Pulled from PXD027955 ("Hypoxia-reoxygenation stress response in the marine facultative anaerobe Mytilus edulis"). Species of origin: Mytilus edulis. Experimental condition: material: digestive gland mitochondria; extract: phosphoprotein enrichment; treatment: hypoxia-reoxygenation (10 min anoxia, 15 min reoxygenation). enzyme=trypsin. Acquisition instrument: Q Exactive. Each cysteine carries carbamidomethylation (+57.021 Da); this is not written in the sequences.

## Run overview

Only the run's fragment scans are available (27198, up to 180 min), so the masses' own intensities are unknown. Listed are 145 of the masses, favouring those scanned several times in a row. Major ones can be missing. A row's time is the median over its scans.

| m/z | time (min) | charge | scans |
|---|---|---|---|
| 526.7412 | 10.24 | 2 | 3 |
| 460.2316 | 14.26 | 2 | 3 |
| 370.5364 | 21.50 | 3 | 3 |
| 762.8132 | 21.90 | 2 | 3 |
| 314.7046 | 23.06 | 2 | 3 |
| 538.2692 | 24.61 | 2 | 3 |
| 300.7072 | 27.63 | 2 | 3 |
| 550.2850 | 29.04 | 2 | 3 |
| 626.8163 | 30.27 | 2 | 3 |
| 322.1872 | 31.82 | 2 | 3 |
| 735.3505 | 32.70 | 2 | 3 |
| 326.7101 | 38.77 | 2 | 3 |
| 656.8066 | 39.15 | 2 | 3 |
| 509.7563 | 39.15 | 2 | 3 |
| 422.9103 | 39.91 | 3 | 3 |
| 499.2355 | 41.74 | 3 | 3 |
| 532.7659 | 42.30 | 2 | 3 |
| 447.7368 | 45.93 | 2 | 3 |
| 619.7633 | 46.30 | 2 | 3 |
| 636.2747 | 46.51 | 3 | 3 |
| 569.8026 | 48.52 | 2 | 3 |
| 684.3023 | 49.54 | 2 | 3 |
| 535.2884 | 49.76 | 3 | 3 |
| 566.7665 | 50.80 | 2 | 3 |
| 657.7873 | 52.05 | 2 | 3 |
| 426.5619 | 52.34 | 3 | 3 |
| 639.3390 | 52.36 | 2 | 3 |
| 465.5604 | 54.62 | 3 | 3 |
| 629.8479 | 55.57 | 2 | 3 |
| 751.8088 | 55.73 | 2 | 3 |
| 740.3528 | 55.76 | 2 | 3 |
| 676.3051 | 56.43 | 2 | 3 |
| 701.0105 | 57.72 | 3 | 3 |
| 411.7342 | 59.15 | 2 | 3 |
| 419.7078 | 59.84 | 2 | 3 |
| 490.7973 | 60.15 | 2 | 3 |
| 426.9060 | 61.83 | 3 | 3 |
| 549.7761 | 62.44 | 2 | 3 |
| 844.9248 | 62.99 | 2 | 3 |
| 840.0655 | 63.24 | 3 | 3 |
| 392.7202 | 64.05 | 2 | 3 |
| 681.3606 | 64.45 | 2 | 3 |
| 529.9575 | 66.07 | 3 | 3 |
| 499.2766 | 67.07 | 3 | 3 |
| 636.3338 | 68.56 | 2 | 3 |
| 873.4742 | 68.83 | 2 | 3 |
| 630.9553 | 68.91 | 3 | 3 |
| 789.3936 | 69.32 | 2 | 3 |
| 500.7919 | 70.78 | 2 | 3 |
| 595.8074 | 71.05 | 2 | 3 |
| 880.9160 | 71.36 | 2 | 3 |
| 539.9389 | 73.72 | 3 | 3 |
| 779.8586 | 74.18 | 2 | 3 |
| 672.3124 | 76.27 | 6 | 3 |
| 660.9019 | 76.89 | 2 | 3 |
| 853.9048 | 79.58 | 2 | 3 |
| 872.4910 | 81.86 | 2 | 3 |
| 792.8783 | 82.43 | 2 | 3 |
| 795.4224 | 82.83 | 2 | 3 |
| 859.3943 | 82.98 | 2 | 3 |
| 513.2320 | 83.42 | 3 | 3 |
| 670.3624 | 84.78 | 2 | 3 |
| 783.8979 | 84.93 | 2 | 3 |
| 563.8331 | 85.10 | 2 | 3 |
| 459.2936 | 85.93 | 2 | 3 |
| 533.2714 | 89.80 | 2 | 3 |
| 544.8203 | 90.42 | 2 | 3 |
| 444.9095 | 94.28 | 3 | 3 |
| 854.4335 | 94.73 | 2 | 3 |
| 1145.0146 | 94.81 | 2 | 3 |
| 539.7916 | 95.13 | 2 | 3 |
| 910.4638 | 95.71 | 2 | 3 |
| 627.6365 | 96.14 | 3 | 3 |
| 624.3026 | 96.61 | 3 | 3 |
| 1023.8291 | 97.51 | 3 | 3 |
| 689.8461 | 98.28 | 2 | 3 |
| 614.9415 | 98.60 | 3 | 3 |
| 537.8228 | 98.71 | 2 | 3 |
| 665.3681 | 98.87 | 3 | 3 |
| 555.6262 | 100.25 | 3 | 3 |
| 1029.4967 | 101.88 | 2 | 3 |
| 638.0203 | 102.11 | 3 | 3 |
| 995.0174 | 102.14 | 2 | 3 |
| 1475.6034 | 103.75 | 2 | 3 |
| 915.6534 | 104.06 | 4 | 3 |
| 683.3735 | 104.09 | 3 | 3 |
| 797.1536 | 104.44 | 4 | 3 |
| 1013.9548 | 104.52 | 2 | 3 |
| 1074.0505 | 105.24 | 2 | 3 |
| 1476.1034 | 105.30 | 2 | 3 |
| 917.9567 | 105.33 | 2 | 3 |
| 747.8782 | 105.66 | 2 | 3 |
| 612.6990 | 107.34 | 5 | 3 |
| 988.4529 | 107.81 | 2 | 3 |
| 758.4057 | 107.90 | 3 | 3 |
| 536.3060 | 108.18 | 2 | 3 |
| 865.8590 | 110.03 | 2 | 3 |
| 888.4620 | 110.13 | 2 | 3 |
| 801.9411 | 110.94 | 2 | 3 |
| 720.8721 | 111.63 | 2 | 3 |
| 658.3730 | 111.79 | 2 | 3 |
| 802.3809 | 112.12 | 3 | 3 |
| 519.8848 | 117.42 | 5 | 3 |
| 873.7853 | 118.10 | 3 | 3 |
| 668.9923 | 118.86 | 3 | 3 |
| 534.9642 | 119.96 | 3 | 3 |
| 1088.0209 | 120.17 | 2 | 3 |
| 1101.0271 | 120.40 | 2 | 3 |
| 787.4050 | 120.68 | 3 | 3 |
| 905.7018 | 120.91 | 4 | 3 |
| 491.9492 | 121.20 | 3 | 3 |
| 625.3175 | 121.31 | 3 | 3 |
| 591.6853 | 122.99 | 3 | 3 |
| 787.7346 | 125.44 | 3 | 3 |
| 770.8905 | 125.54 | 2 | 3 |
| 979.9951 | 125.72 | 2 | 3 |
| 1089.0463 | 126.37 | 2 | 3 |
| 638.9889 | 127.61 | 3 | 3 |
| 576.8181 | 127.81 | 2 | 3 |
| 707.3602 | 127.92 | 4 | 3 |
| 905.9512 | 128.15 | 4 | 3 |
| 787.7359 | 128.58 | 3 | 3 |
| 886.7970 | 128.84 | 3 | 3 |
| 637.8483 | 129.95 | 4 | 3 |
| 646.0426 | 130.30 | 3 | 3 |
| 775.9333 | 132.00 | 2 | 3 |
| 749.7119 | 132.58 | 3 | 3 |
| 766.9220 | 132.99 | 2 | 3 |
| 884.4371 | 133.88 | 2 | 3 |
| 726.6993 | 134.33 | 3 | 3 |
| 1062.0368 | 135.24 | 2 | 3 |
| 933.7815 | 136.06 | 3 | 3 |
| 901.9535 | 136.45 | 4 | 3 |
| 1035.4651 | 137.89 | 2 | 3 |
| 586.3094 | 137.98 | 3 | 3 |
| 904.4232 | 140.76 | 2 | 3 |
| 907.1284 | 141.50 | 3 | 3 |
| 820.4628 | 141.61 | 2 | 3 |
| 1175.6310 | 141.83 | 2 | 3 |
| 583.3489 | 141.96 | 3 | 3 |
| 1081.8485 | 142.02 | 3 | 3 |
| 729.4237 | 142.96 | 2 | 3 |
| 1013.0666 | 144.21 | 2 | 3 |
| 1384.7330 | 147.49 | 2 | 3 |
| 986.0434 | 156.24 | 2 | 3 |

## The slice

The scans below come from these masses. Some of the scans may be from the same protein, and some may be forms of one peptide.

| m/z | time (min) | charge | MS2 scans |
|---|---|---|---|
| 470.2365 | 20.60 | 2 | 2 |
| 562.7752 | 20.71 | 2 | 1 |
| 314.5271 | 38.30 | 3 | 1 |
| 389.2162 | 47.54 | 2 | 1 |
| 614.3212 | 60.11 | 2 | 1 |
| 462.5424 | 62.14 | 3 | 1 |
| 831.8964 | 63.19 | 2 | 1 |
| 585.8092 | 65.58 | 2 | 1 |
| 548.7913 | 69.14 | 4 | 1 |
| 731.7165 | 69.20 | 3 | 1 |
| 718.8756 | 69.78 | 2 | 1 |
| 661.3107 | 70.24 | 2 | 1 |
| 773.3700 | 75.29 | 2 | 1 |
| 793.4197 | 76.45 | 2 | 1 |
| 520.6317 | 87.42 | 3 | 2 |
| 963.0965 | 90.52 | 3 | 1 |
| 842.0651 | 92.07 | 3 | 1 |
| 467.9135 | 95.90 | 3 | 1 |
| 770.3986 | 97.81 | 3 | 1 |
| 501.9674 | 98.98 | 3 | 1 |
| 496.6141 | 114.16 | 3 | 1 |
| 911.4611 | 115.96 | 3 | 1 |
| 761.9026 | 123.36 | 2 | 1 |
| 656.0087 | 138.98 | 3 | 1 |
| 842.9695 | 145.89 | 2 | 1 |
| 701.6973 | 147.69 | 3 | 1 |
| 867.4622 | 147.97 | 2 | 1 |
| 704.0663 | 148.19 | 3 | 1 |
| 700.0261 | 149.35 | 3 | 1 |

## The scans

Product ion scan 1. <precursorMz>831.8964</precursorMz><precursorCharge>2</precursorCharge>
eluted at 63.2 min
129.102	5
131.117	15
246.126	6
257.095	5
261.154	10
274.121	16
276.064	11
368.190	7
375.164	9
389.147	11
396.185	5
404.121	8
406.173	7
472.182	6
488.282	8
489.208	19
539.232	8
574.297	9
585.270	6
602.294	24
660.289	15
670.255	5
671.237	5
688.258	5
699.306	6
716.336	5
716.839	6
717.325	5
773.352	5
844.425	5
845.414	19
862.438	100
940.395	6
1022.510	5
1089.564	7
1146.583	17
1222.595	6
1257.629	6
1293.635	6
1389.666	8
Fragment matches:
261.154 y2 +NK
488.282 y4 +NI
862.438 y7 +PYN
1089.564 y10 +GGI
1146.583 y11 +G
1389.666 y13 +DQ
274.121 b2 +LC
389.147 b3 +D
129.102 y1-18
845.414 y7-17
670.255 b7-18
671.237 b7-17
246.126 a2
276.064 internal CD
375.164 internal PYN
404.121 internal CDQ
489.208 internal PYNN
602.294 internal PYNNI
716.336 internal PYNNIN
First choice: LCDQGGGIPYNNINK
Probability correct: 99%

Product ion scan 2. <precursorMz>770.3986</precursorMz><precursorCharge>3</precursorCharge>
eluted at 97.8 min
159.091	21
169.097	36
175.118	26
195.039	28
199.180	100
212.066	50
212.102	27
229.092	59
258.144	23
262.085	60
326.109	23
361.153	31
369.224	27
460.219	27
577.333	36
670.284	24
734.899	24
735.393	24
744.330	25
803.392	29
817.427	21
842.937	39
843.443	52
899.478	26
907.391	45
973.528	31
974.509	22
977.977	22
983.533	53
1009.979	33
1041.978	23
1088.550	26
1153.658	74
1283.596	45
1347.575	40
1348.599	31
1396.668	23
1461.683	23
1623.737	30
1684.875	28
Fragment matches: -
First choice: no confident match

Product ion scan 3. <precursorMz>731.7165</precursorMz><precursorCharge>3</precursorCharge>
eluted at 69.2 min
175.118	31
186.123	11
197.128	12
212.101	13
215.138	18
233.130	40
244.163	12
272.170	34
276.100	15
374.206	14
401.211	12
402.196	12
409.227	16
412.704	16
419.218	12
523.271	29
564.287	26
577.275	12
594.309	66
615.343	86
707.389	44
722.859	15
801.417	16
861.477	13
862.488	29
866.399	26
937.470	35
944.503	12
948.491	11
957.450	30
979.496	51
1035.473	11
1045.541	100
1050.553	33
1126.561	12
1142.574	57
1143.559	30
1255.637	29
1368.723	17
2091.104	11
Fragment matches:
175.118 y1 +R
272.170 y2 +P
409.227 y3 +H
523.271 y4 +N
594.309 y5 +A
707.389 y6 +L
979.496 y9 +GSQ
1142.574 y10 +Y
1255.637 y11 +L
1368.723 y12 +L
374.206 b3 +M[Oxidation]LI
412.704 b7^2
937.470 b8 +L
1050.553 b9 +L
577.275 y5-17
197.128 b2-64
233.130 a2
First choice: M[Oxidation]LINQHALLYGSQLANHPR via the M+1 peak
Probability correct: 99%

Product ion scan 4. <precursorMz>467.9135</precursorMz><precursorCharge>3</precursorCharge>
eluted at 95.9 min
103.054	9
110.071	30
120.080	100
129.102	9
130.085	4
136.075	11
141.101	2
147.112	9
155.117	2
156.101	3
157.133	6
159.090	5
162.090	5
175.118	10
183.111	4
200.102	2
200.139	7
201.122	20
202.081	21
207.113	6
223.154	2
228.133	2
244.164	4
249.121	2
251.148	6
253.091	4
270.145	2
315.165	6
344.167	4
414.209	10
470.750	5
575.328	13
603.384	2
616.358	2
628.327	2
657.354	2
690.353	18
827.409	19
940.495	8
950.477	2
Fragment matches:
175.118 y1 +R
575.328 y4 +TLW
690.353 y5 +D
940.495 y7 +LH
470.750 y7^2
344.167 y2-17
207.113 a2
200.139 internal NL-28
202.081 internal SN
223.154 internal LH-28
228.133 internal NL
251.148 internal LH
253.091 internal HD
315.165 internal SNL
110.071 Imm-H
120.080 Imm-F
159.090 Imm-W
First choice: FSNLLHDTLWR
Probability correct: 99%

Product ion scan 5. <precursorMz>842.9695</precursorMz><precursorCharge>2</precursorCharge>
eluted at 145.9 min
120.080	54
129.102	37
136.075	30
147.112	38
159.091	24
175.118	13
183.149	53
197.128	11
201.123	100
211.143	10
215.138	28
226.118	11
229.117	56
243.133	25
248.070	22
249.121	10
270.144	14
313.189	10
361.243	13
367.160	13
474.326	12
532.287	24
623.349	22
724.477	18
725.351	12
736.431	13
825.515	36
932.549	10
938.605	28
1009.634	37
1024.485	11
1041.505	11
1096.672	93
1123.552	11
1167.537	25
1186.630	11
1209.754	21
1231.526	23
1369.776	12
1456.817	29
Fragment matches:
147.112 y1 +K
361.243 y3 +TL
474.326 y4 +L
724.477 y6 +HL
825.515 y7 +T
938.605 y8 +L
1009.634 y9 +A
1096.672 y10 +S
1209.754 y11 +L
1369.776 y12 +C
1456.817 y13 +S
229.117 b2 +DI
129.102 y1-18
201.123 a2
197.128 internal LT-18
215.138 internal LT
248.070 internal SC
First choice: DISCLSALTHLLTLK
Probability correct: 99%

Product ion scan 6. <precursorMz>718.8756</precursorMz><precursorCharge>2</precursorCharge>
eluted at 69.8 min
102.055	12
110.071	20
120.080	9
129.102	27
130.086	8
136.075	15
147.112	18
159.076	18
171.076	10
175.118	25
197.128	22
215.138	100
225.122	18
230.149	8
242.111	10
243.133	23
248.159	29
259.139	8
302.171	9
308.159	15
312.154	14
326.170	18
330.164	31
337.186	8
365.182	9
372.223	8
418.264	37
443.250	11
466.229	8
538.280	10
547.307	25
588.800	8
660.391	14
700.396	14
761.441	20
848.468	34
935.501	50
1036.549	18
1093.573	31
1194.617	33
Fragment matches: -
First choice: no reliable match

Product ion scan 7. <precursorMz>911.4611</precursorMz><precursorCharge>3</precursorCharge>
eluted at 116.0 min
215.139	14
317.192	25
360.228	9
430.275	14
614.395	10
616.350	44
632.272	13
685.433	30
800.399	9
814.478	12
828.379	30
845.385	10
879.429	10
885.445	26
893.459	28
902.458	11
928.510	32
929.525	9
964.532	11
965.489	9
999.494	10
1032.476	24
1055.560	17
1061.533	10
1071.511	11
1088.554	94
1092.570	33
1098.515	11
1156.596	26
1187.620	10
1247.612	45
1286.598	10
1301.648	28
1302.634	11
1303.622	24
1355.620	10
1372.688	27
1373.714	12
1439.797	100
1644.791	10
Fragment matches: -
First choice: no peptide assigned

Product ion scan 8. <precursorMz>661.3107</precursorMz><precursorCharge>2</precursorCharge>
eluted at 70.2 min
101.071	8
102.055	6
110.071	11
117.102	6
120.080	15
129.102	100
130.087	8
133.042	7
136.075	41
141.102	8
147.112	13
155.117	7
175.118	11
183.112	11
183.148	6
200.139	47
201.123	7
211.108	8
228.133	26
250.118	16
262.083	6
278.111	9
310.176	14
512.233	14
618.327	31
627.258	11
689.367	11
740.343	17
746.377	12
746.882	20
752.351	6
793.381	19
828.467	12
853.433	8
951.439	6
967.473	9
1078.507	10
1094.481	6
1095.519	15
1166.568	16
Fragment matches:
175.118 y1 +R
752.351 y7
951.439 y9 +AQ
141.102 a2
101.071 Imm-Q
120.080 Imm-F
First choice: APMAAQMFGNAGR
Probability correct: 90%

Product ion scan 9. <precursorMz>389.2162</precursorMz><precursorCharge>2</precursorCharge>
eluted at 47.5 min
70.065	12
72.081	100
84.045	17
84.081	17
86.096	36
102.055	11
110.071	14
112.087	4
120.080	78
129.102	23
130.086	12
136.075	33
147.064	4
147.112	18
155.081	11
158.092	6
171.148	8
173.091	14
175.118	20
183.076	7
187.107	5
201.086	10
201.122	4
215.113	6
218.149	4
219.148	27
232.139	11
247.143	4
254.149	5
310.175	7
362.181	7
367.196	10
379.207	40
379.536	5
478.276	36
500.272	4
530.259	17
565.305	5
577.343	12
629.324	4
Fragment matches:
175.118 y1 +R
232.139 y2 +G
379.207 y3 +F
478.276 y4 +V
577.343 y5 +V
201.086 b2 +EA
158.092 y1-17
215.113 y2-17
362.181 y3-17
183.076 b2-18
102.055 a1
173.091 a2
219.148 internal VF-28
247.143 internal VF
72.081 Imm-V
84.045 Imm-E-18
112.087 Imm-R-17
120.080 Imm-F
First choice: EAVVFGR
Probability correct: 99%

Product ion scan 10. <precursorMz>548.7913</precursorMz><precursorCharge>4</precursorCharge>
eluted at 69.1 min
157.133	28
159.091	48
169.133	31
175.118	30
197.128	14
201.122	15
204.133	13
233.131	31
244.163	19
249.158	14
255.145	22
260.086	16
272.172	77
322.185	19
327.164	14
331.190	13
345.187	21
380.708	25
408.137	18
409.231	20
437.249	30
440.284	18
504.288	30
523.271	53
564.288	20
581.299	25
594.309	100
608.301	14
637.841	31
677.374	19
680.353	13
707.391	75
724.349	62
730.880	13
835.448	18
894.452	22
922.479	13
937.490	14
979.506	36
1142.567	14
Fragment matches:
175.118 y1 +R
272.172 y2 +P
409.231 y3 +H
523.271 y4 +N
594.309 y5 +A
707.391 y6 +L
835.448 y7 +Q
922.479 y8 +S
979.506 y9 +G
1142.567 y10 +Y
937.490 b8
255.145 y2-17
197.128 b2-64
233.131 a2
322.185 internal HAL
First choice: M[Oxidation]LINQHALLYGSQLANHPR
Probability correct: 99%

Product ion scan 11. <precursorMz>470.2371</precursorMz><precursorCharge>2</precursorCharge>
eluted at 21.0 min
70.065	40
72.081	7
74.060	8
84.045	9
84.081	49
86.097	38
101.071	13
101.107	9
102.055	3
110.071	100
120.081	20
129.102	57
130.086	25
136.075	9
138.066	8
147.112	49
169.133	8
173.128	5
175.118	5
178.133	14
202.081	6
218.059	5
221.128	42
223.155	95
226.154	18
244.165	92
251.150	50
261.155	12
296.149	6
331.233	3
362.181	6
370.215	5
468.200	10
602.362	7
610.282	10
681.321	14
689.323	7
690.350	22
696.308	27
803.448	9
Fragment matches:
147.112 y1 +K
244.165 y2 +P
689.323 y6
251.150 b2 +HI
468.200 b4 +GC
696.308 b6 +ID
129.102 y1-18
130.086 y1-17
226.154 y2-18
223.155 a2
218.059 internal GC
70.065 Imm-P
84.081 Imm-K-17
86.097 Imm-L/I
101.107 Imm-K
110.071 Imm-H
First choice: HIGCIDPK
Probability correct: 98%

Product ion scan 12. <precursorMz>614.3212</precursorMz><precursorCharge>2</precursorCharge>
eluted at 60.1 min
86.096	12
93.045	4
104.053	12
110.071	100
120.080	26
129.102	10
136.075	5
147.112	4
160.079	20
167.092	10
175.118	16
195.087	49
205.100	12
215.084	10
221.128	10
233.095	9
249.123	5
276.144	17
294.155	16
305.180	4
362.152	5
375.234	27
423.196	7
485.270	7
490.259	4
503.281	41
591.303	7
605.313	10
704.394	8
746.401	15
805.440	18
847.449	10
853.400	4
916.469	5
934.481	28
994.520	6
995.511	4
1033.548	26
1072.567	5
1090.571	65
Fragment matches:
175.118 y1 +R
375.234 y3 +SL
490.259 y4 +D
591.303 y5 +T
704.394 y6 +L
805.440 y7 +T
934.481 y8 +E
1033.548 y9 +V
1090.571 y10 +G
195.087 b2 +HG
294.155 b3 +V
423.196 b4 +E
853.400 b8
916.469 y8-18
1072.567 y10-18
276.144 b3-18
167.092 a2
605.313 precursor-18^2
86.096 Imm-L/I
110.071 Imm-H
First choice: HGVETLTDSLR
Probability correct: 99%

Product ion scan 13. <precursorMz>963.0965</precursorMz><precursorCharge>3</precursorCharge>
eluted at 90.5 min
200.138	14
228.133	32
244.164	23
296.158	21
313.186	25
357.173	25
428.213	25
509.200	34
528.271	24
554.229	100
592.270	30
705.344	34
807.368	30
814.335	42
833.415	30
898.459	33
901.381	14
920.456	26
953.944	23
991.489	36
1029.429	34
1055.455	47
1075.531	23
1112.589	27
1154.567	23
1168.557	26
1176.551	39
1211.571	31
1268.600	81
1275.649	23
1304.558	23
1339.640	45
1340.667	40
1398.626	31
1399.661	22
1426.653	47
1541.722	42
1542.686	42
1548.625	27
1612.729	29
Fragment matches:
244.164 y2 +PK
592.270 y5 +M[Oxidation]NS
705.344 y6 +I
833.415 y7 +Q
1075.531 y9 +LE
1339.640 y11 +YT
554.229 b5
814.335 b7 +PY
901.381 b8 +S
1029.429 b9 +Q
1304.558 b11 +FQ
1548.625 b13 +DE
313.186 y3-18
428.213 y4-17
528.271 y5-64
898.459 y8-64
1112.589 y10-64
1275.649 y11-64
First choice: HSTNNPYSQFQDEYTLEQIM[Oxidation]NSPK
Probability correct: 90%

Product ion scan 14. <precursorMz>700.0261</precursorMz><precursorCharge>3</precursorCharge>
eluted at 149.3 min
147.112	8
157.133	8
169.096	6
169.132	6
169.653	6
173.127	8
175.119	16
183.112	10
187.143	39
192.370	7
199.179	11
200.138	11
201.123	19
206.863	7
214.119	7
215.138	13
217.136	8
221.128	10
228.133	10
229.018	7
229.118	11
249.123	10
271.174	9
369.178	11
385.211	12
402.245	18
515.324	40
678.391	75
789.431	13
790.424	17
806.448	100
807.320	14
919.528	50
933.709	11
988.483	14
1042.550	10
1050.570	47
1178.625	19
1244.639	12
Fragment matches:
175.119 y1 +R
402.245 y3 +NL
515.324 y4 +I
678.391 y5 +Y
806.448 y6 +Q
919.528 y7 +L
1050.570 y8 +M
1178.625 y9 +Q
215.138 b2 +TL
271.174 y2-17
385.211 y3-17
789.431 y6-17
369.178 b4-18
187.143 a2
200.138 internal IN-28
201.123 internal LD-28
221.128 internal FT-28
228.133 internal IN
229.118 internal LD
249.123 internal FT
First choice: TLDGFTDGLQMLQYINLR
Probability correct: 99%

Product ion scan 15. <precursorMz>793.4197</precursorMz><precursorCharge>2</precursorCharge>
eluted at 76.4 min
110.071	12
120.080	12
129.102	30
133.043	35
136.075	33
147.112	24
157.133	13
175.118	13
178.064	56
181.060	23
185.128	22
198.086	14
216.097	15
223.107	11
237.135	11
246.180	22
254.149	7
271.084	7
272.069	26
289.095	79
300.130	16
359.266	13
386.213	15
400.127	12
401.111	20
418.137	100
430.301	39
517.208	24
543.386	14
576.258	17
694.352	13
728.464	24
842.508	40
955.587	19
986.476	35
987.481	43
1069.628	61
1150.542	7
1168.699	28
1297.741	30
Fragment matches:
147.112 y1 +K
246.180 y2 +V
359.266 y3 +I
430.301 y4 +A
543.386 y5 +I
728.464 y7 +GQ
842.508 y8 +N
955.587 y9 +L
1069.628 y10 +N
1168.699 y11 +V
1297.741 y12 +E
289.095 b2 +CQ
418.137 b3 +E
517.208 b4 +V
129.102 y1-18
271.084 b2-18
272.069 b2-17
400.127 b3-18
401.111 b3-17
133.043 a1
157.133 internal IA-28
185.128 internal IA
300.130 internal NGQ
First choice: CQEVNLNGQIAIVK
Probability correct: 99%

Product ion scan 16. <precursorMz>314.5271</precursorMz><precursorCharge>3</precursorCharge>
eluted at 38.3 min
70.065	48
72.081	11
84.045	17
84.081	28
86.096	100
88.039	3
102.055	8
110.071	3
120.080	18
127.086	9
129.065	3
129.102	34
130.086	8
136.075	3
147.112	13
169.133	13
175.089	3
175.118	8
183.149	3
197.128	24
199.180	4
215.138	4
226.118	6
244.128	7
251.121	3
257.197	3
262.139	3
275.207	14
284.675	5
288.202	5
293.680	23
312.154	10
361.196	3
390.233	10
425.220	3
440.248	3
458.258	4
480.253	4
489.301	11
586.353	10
Fragment matches:
147.112 y1 +K
275.207 y2 +K
390.233 y3 +D
489.301 y4 +V
586.353 y5 +P
293.680 y5^2
129.102 y1-18
130.086 y1-17
257.197 y2-18
284.675 y5-18^2
102.055 a1
215.138 a2
169.133 internal PV-28
197.128 internal PV
244.128 internal DK
312.154 internal PVD
440.248 internal PVDK
70.065 Imm-P
72.081 Imm-V
84.045 Imm-E-18
84.081 Imm-K-17
86.096 Imm-L/I
88.039 Imm-D
First choice: ELLPVDKK
Probability correct: 99%

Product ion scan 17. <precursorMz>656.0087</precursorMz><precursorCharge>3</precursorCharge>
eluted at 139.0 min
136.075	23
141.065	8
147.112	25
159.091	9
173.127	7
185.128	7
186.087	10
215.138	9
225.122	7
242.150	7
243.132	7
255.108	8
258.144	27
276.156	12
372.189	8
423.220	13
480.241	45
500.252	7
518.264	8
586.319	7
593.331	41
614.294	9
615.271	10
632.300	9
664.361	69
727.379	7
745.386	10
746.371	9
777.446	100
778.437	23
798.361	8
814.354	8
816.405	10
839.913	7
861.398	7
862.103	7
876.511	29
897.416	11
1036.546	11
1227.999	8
Fragment matches:
147.112 y1 +K
276.156 y2 +E
423.220 y3 +F
480.241 y4 +G
593.331 y5 +L
664.361 y6 +A
777.446 y7 +L
876.511 y8 +V
1036.546 y9 +C
518.264 b4
632.300 b6 +GG
745.386 b7 +L
258.144 y2-18
372.189 b3-17
500.252 b4-18
614.294 b6-18
615.271 b6-17
727.379 b7-18
185.128 internal LA
186.087 internal AN
215.138 internal IE-28
225.122 internal IE-18
242.150 internal GLA
243.132 internal IE
First choice: QFIEGGLANCVLALGFEK
Probability correct: 98%

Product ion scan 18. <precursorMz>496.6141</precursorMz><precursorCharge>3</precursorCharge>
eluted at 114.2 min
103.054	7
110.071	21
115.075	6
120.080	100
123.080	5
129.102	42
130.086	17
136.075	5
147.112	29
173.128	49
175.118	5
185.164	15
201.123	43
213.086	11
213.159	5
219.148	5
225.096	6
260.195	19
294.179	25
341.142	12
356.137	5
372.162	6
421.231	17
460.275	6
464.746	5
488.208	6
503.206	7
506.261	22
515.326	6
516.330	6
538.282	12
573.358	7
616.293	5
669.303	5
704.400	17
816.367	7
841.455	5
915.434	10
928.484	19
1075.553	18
Fragment matches:
147.112 y1 +K
260.195 y2 +L
460.275 y4 +AE
573.358 y5 +L
704.400 y6 +M
841.455 y7 +H
421.231 y7^2
928.484 y8 +S
464.746 y8^2
1075.553 y9 +F
538.282 y9^2
201.123 b2 +LS
129.102 y1-18
130.086 y1-17
173.128 a2
185.164 internal LV-28
213.159 internal LV
225.096 internal SH
356.137 internal SHM
372.162 internal FSH
503.206 internal FSHM
110.071 Imm-H
120.080 Imm-F
First choice: LSLVFSHMLAELK
Probability correct: 99%

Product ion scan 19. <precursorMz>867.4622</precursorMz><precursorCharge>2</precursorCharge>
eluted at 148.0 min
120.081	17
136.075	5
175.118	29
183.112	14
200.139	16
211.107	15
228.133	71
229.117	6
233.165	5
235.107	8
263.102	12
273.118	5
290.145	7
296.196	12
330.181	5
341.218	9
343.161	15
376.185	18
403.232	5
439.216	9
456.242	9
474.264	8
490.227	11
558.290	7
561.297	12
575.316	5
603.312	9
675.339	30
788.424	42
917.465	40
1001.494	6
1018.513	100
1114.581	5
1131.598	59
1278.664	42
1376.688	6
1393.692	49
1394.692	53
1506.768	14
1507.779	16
Fragment matches:
175.118 y1 +R
290.145 y2 +D
403.232 y3 +L
474.264 y4 +A
561.297 y5 +S
675.339 y6 +N
788.424 y7 +L
917.465 y8 +E
1018.513 y9 +T
1131.598 y10 +L
1278.664 y11 +F
1393.692 y12 +D
1506.768 y13 +I
228.133 b2 +LN
341.218 b3 +I
456.242 b4 +D
603.312 b5 +F
273.118 y2-17
1001.494 y9-17
211.107 b2-17
439.216 b4-17
200.139 a2
575.316 a5
229.117 internal ID
235.107 internal DF-28
263.102 internal DF
343.161 internal NID
376.185 internal IDF
490.227 internal NIDF
120.081 Imm-F
1394.692 y12 M+1
1507.779 y13 M+1
First choice: LNIDFLTELNSALDR
Probability correct: 90%

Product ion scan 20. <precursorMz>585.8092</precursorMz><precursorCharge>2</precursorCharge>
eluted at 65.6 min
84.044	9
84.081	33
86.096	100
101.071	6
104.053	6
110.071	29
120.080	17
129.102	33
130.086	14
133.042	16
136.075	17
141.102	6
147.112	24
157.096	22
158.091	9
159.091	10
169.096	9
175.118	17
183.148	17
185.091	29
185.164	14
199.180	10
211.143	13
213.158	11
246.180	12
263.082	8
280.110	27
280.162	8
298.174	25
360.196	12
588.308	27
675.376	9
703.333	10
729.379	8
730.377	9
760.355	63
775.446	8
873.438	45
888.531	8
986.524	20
Fragment matches:
175.118 y1 +R
360.196 y3 +GQ
588.308 y5 +VE
703.333 y6 +D
760.355 y7 +G
873.438 y8 +L
986.524 y9 +L
185.091 b2 +SP
298.174 b3 +L
158.091 y1-17
280.162 b3-18
157.096 a2
183.148 internal PL-28
211.143 internal PL
84.044 Imm-E-18
86.096 Imm-L/I
101.071 Imm-Q
First choice: SPLLGDVEGQR
Probability correct: 99%

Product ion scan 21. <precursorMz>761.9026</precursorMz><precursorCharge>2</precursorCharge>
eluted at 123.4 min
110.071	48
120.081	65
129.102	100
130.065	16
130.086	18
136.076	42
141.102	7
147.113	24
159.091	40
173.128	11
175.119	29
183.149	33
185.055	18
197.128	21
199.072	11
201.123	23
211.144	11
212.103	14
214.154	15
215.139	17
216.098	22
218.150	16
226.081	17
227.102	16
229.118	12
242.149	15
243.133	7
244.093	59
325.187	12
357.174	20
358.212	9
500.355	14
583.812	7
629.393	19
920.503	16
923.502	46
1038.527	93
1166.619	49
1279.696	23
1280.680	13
Fragment matches:
175.119 y1 +R
500.355 y4 +LLV
629.393 y5 +E
923.502 y7 +YM
1038.527 y8 +D
1166.619 y9 +K
583.812 y9^2
1279.696 y10 +L
244.093 b2 +NE
357.174 b3 +L
226.081 b2-18
216.098 a2
215.139 internal EL-28
243.133 internal EL
136.076 Imm-Y
First choice: NELKDYMELLVR
Probability correct: 99%

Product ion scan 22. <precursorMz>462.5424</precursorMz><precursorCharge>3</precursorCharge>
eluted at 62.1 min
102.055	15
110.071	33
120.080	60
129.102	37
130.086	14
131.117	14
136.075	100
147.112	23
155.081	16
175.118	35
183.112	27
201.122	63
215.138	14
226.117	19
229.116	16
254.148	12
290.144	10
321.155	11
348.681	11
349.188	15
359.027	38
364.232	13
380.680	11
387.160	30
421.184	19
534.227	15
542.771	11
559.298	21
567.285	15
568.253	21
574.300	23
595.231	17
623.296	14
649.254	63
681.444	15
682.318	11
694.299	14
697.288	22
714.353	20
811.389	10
Fragment matches:
147.112 y1 +K
349.188 y3 +MA
574.300 y5 +PQ
387.160 b3 +RDD
534.227 b4 +F
649.254 b5 +D
129.102 y1-18
130.086 y1-17
201.122 y2-17
226.117 internal PQ
120.080 Imm-F
136.075 Imm-Y
First choice: RDDFDYPQMAK
Probability correct: 99%

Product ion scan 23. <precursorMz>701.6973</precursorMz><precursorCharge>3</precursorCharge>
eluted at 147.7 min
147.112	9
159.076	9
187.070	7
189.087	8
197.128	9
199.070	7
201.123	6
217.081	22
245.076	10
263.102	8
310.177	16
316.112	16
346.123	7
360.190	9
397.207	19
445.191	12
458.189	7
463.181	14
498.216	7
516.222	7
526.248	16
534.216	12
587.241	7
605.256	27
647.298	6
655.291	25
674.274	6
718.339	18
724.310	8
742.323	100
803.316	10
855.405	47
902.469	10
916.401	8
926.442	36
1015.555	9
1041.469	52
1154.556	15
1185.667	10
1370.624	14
Fragment matches:
147.112 y1 +K
902.469 y8
1015.555 y9 +L
1185.667 y11 +AV
187.070 b2 +GE
159.076 a2
First choice: GEN[Deamidated]GSPVYLAVLGHVFDVTK
Probability correct: 70%

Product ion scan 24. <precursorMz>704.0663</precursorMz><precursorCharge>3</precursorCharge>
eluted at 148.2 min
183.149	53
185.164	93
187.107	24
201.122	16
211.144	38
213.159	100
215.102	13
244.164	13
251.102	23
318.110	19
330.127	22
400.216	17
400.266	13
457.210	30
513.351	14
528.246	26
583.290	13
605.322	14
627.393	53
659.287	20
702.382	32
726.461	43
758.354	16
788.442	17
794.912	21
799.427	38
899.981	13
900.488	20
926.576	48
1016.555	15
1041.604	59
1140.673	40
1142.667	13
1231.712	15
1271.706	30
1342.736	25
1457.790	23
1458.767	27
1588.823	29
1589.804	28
Fragment matches:
244.164 y2 +PK
400.266 y3 +R
513.351 y4 +I
627.393 y5 +N
726.461 y6 +V
926.576 y8 +SL
1041.604 y9 +D
1140.673 y10 +V
1271.706 y11 +M
1588.823 y14 +MDA
794.912 y14^2
899.981 y16^2 +PI
213.159 b2 +VL
185.164 a2
183.149 internal PI-28
187.107 internal VD-28
201.122 internal SL
211.144 internal PI
215.102 internal VD
318.110 internal MDA
457.210 internal PIMD
528.246 internal PIMDA
659.287 internal PIMDAM
900.488 y16^2 M+1
First choice: VLVPIMDAMVDSLVNIRPK
Probability correct: 99%

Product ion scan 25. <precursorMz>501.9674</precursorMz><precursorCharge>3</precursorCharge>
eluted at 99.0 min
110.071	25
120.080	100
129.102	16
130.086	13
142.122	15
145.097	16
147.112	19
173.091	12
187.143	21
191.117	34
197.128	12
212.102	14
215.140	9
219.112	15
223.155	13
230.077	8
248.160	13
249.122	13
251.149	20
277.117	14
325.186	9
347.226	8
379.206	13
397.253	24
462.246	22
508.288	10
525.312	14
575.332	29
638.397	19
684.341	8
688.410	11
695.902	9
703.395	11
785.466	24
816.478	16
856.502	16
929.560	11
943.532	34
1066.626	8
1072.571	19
Fragment matches:
147.112 y1 +K
248.160 y2 +T
347.226 y3 +V
703.395 y6 +QLD
816.478 y7 +I
1066.626 y9 +HL
695.902 y12^2 +PNL
325.186 b3 +LPN
575.332 b5 +LH
688.410 b6 +L
929.560 b8 +IQ
129.102 y1-18
130.086 y1-17
525.312 y9-17^2
462.246 internal PNLH
110.071 Imm-H
First choice: LPNLHLIQLDVTK
Probability correct: 99%
Another precursor seems to contribute: ITAFESAFLQHIK/3 at m/z 502.28, with b2 215.140, y3 397.253, y5 638.397, y6 785.466, y7 856.502, y8 943.532, y9 1072.571

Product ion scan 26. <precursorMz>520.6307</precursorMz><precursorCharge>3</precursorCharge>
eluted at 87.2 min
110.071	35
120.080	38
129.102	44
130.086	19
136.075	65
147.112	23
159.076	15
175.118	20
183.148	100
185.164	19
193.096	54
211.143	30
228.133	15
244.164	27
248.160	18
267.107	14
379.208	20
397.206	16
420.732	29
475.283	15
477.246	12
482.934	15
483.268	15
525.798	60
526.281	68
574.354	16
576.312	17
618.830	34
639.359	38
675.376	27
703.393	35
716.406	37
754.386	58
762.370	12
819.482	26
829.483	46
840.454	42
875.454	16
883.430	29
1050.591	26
Fragment matches:
147.112 y1 +K
248.160 y2 +T
475.283 y4 +LN
574.354 y5 +V
703.393 y6 +E
840.454 y7 +H
420.732 y7^2
1050.591 y9 +PL
525.798 y9^2
618.830 y11^2 +GE
675.376 y12^2 +I
482.934 y13^3 +P
211.143 b2 +LP
129.102 y1-18
130.086 y1-17
183.148 a2
228.133 internal LN
267.107 internal HE
397.206 internal PIGE
477.246 internal EPLH
576.312 internal PLHEV
110.071 Imm-H
483.268 y13^3 M+1
First choice: LPIGEPLHEVLNTK
Probability correct: 99%
Another precursor seems to contribute: ASEDIFFGR/2 at m/z 521.25, with b2 159.076, y1 175.118, y3 379.208, y5 639.359, y6 754.386, y7 883.430

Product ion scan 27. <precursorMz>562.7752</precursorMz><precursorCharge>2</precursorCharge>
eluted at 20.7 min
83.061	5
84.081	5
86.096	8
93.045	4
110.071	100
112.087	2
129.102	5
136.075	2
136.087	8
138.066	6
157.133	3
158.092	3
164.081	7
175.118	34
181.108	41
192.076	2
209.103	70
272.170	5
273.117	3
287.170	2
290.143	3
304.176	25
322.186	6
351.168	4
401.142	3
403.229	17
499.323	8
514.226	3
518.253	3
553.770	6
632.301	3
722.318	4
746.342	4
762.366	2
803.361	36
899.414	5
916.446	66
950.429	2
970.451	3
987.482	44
Fragment matches:
175.118 y1 +R
290.143 y2 +D
403.229 y3 +I
518.253 y4 +D
632.301 y5 +N
746.342 y6 +N
803.361 y7 +G
916.446 y8 +L
987.482 y9 +A
209.103 b2 +HA
322.186 b3 +L
722.318 b7
950.429 b9 +ID
158.092 y1-17
273.117 y2-17
899.414 y8-17
970.451 y9-17
304.176 b3-18
181.108 a2
553.770 precursor-18^2
401.142 internal GNND
86.096 Imm-L/I
110.071 Imm-H
112.087 Imm-R-17
First choice: HALGNNDIDR
Probability correct: 99%

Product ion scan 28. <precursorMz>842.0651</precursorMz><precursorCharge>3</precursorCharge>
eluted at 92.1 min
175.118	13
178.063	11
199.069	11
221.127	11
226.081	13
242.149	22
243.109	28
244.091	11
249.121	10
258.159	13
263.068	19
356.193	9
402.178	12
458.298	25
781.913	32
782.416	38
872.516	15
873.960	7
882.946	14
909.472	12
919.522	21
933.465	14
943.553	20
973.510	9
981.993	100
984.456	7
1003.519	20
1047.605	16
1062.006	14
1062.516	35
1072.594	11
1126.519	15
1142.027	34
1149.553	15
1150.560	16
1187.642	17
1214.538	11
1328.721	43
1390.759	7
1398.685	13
Fragment matches:
175.118 y1 +R
781.913 y15^2
882.946 y17^2 +SD
933.465 y18^2 +T
981.993 y19^2 +P
1062.006 y20^2 +C
1142.027 y21^2 +C
242.149 b2 +LQ
402.178 b3 +C
782.416 y15^2 M+1
First choice: LQCCPTSDGSGAAILASEEFVRR
Probability correct: 90%

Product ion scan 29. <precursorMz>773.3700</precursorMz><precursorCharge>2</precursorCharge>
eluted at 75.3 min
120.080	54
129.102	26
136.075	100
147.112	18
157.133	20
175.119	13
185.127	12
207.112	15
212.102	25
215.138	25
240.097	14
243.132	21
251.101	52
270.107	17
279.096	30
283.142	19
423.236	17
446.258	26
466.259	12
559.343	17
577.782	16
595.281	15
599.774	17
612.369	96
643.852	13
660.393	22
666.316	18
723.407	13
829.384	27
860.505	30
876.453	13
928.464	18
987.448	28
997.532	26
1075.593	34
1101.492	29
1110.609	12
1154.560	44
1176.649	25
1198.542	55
Fragment matches:
175.119 y1 +R
423.236 y3 +TF
595.281 y5 +GD
666.316 y6 +A
829.384 y7 +Y
987.448 y9 +GT
1101.492 y10 +N
1198.542 y11 +P
599.774 y11^2
185.127 b2 +AI
157.133 a2
120.080 Imm-F
136.075 Imm-Y
First choice: AIYPNGTYAGDTFR
Probability correct: 99%

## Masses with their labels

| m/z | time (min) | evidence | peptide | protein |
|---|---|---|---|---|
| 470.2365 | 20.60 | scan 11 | HIGCIDPK | Protein-serine/threonine kinase (A0A8S3RWW1) |
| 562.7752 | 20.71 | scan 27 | HALGNNDIDR | ECI1_2 (A0A8S3V8X7) |
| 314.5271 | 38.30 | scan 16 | ELLPVDKK | E1.1.1.30 (A0A8S3VJH1) |
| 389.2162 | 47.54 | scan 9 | EAVVFGR | ECI1_2 (A0A8S3V8X7) |
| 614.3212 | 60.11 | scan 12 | HGVETLTDSLR | E1.1.1.30 (A0A8S3VJH1) |
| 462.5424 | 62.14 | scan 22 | RDDFDYPQMAK | Sterol carrier protein 2 (A0A8S3TTA5) |
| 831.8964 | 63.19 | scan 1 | LCDQGGGIPYNNINK | Protein-serine/threonine kinase (A0A8S3RWW1) |
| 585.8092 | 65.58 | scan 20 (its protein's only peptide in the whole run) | SPLLGDVEGQR | STARD3 (A0A8S3PTJ2) (rests on one peptide) |
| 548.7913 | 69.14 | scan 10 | M[Oxidation]LINQHALLYGSQLANHPR | Protein-serine/threonine kinase (A0A8S3RWW1) |
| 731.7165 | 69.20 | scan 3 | M[Oxidation]LINQHALLYGSQLANHPR via the M+1 peak | Protein-serine/threonine kinase (A0A8S3RWW1) |
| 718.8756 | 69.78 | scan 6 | no label | - |
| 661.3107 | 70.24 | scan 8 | APMAAQMFGNAGR | Sterol carrier protein 2 (A0A8S3TTA5) |
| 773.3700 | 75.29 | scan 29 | AIYPNGTYAGDTFR | E3 ubiquitin-protein ligase CBL (A0A8S3QIL2) |
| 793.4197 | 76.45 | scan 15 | CQEVNLNGQIAIVK | E1.1.1.30 (A0A8S3VJH1) |
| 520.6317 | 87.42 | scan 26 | LPIGEPLHEVLNTK | ECI1_2 (A0A8S3V8X7) |
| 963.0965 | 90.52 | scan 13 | HSTNNPYSQFQDEYTLEQIM[Oxidation]NSPK | Sterol carrier protein 2 (A0A8S3TTA5) |
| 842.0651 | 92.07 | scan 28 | LQCCPTSDGSGAAILASEEFVRR | Sterol carrier protein 2 (A0A8S3TTA5) |
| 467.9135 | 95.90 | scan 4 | FSNLLHDTLWR | ECI1_2 (A0A8S3V8X7) |
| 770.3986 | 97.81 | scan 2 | no label | - |
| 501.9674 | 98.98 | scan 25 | LPNLHLIQLDVTK | E1.1.1.30 (A0A8S3VJH1) |
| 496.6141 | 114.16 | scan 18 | LSLVFSHMLAELK | E3 ubiquitin-protein ligase CBL (A0A8S3QIL2) |
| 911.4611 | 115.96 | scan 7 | no label | - |
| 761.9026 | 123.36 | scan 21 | NELKDYMELLVR | Fe-S oxidoreductase (A0A8S3SE58) |
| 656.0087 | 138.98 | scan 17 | QFIEGGLANCVLALGFEK | Sterol carrier protein 2 (A0A8S3TTA5) |
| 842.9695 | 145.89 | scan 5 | DISCLSALTHLLTLK | Leucine-rich repeat-containing protein 23 (A0A8S3PZ95) |
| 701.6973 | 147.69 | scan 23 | GEN[Deamidated]GSPVYLAVLGHVFDVTK (uncertain) | Neuferricin,Neuferricin homolog (A0A8S3PXI8), if the peptide is right |
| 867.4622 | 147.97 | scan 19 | LNIDFLTELNSALDR | ECI1_2 (A0A8S3V8X7) |
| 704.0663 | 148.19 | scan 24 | VLVPIMDAMVDSLVNIRPK | a variant or close relative of E1.1.1.30 (A0A8S3VJH1) |
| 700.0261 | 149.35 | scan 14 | TLDGFTDGLQMLQYINLR | Leucine-rich repeat-containing protein 23 (A0A8S3PZ95) |

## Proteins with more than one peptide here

- Scans 1, 3, 10 and 11: 3 peptides of Protein-serine/threonine kinase (MEDL_25261, A0A8S3RWW1). These scans cover residues 160-186 and 280-294 of its 408 residues.
- Scans 4, 9, 19, 26 and 27: 5 peptides of ECI1_2 (MEDL_64476, A0A8S3V8X7). These scans cover residues 28-42, 81-91, 139-152, 161-167 and 199-208 of its 228 residues.
- Scans 5 and 14: 2 peptides of Leucine-rich repeat-containing protein 23 (MEDL_4907, A0A8S3PZ95). These scans cover residues 111-125 and 242-259 of its 338 residues.
- Scans 8, 13, 17, 22 and 28: 5 peptides of Sterol carrier protein 2 (MEDL_47350, A0A8S3TTA5). These scans cover residues 30-40, 105-122, 155-167, 190-213 and 221-243 of its 540 residues.
- Scans 12, 15, 16, 24 and 25: 5 peptides of E1.1.1.30 (MEDL_68678, A0A8S3VJH1) or of its close relatives.
- Scans 18 and 29: 2 peptides of E3 ubiquitin-protein ligase CBL (MEDL_9539, A0A8S3QIL2). These scans cover residues 132-158 of its 175 residues.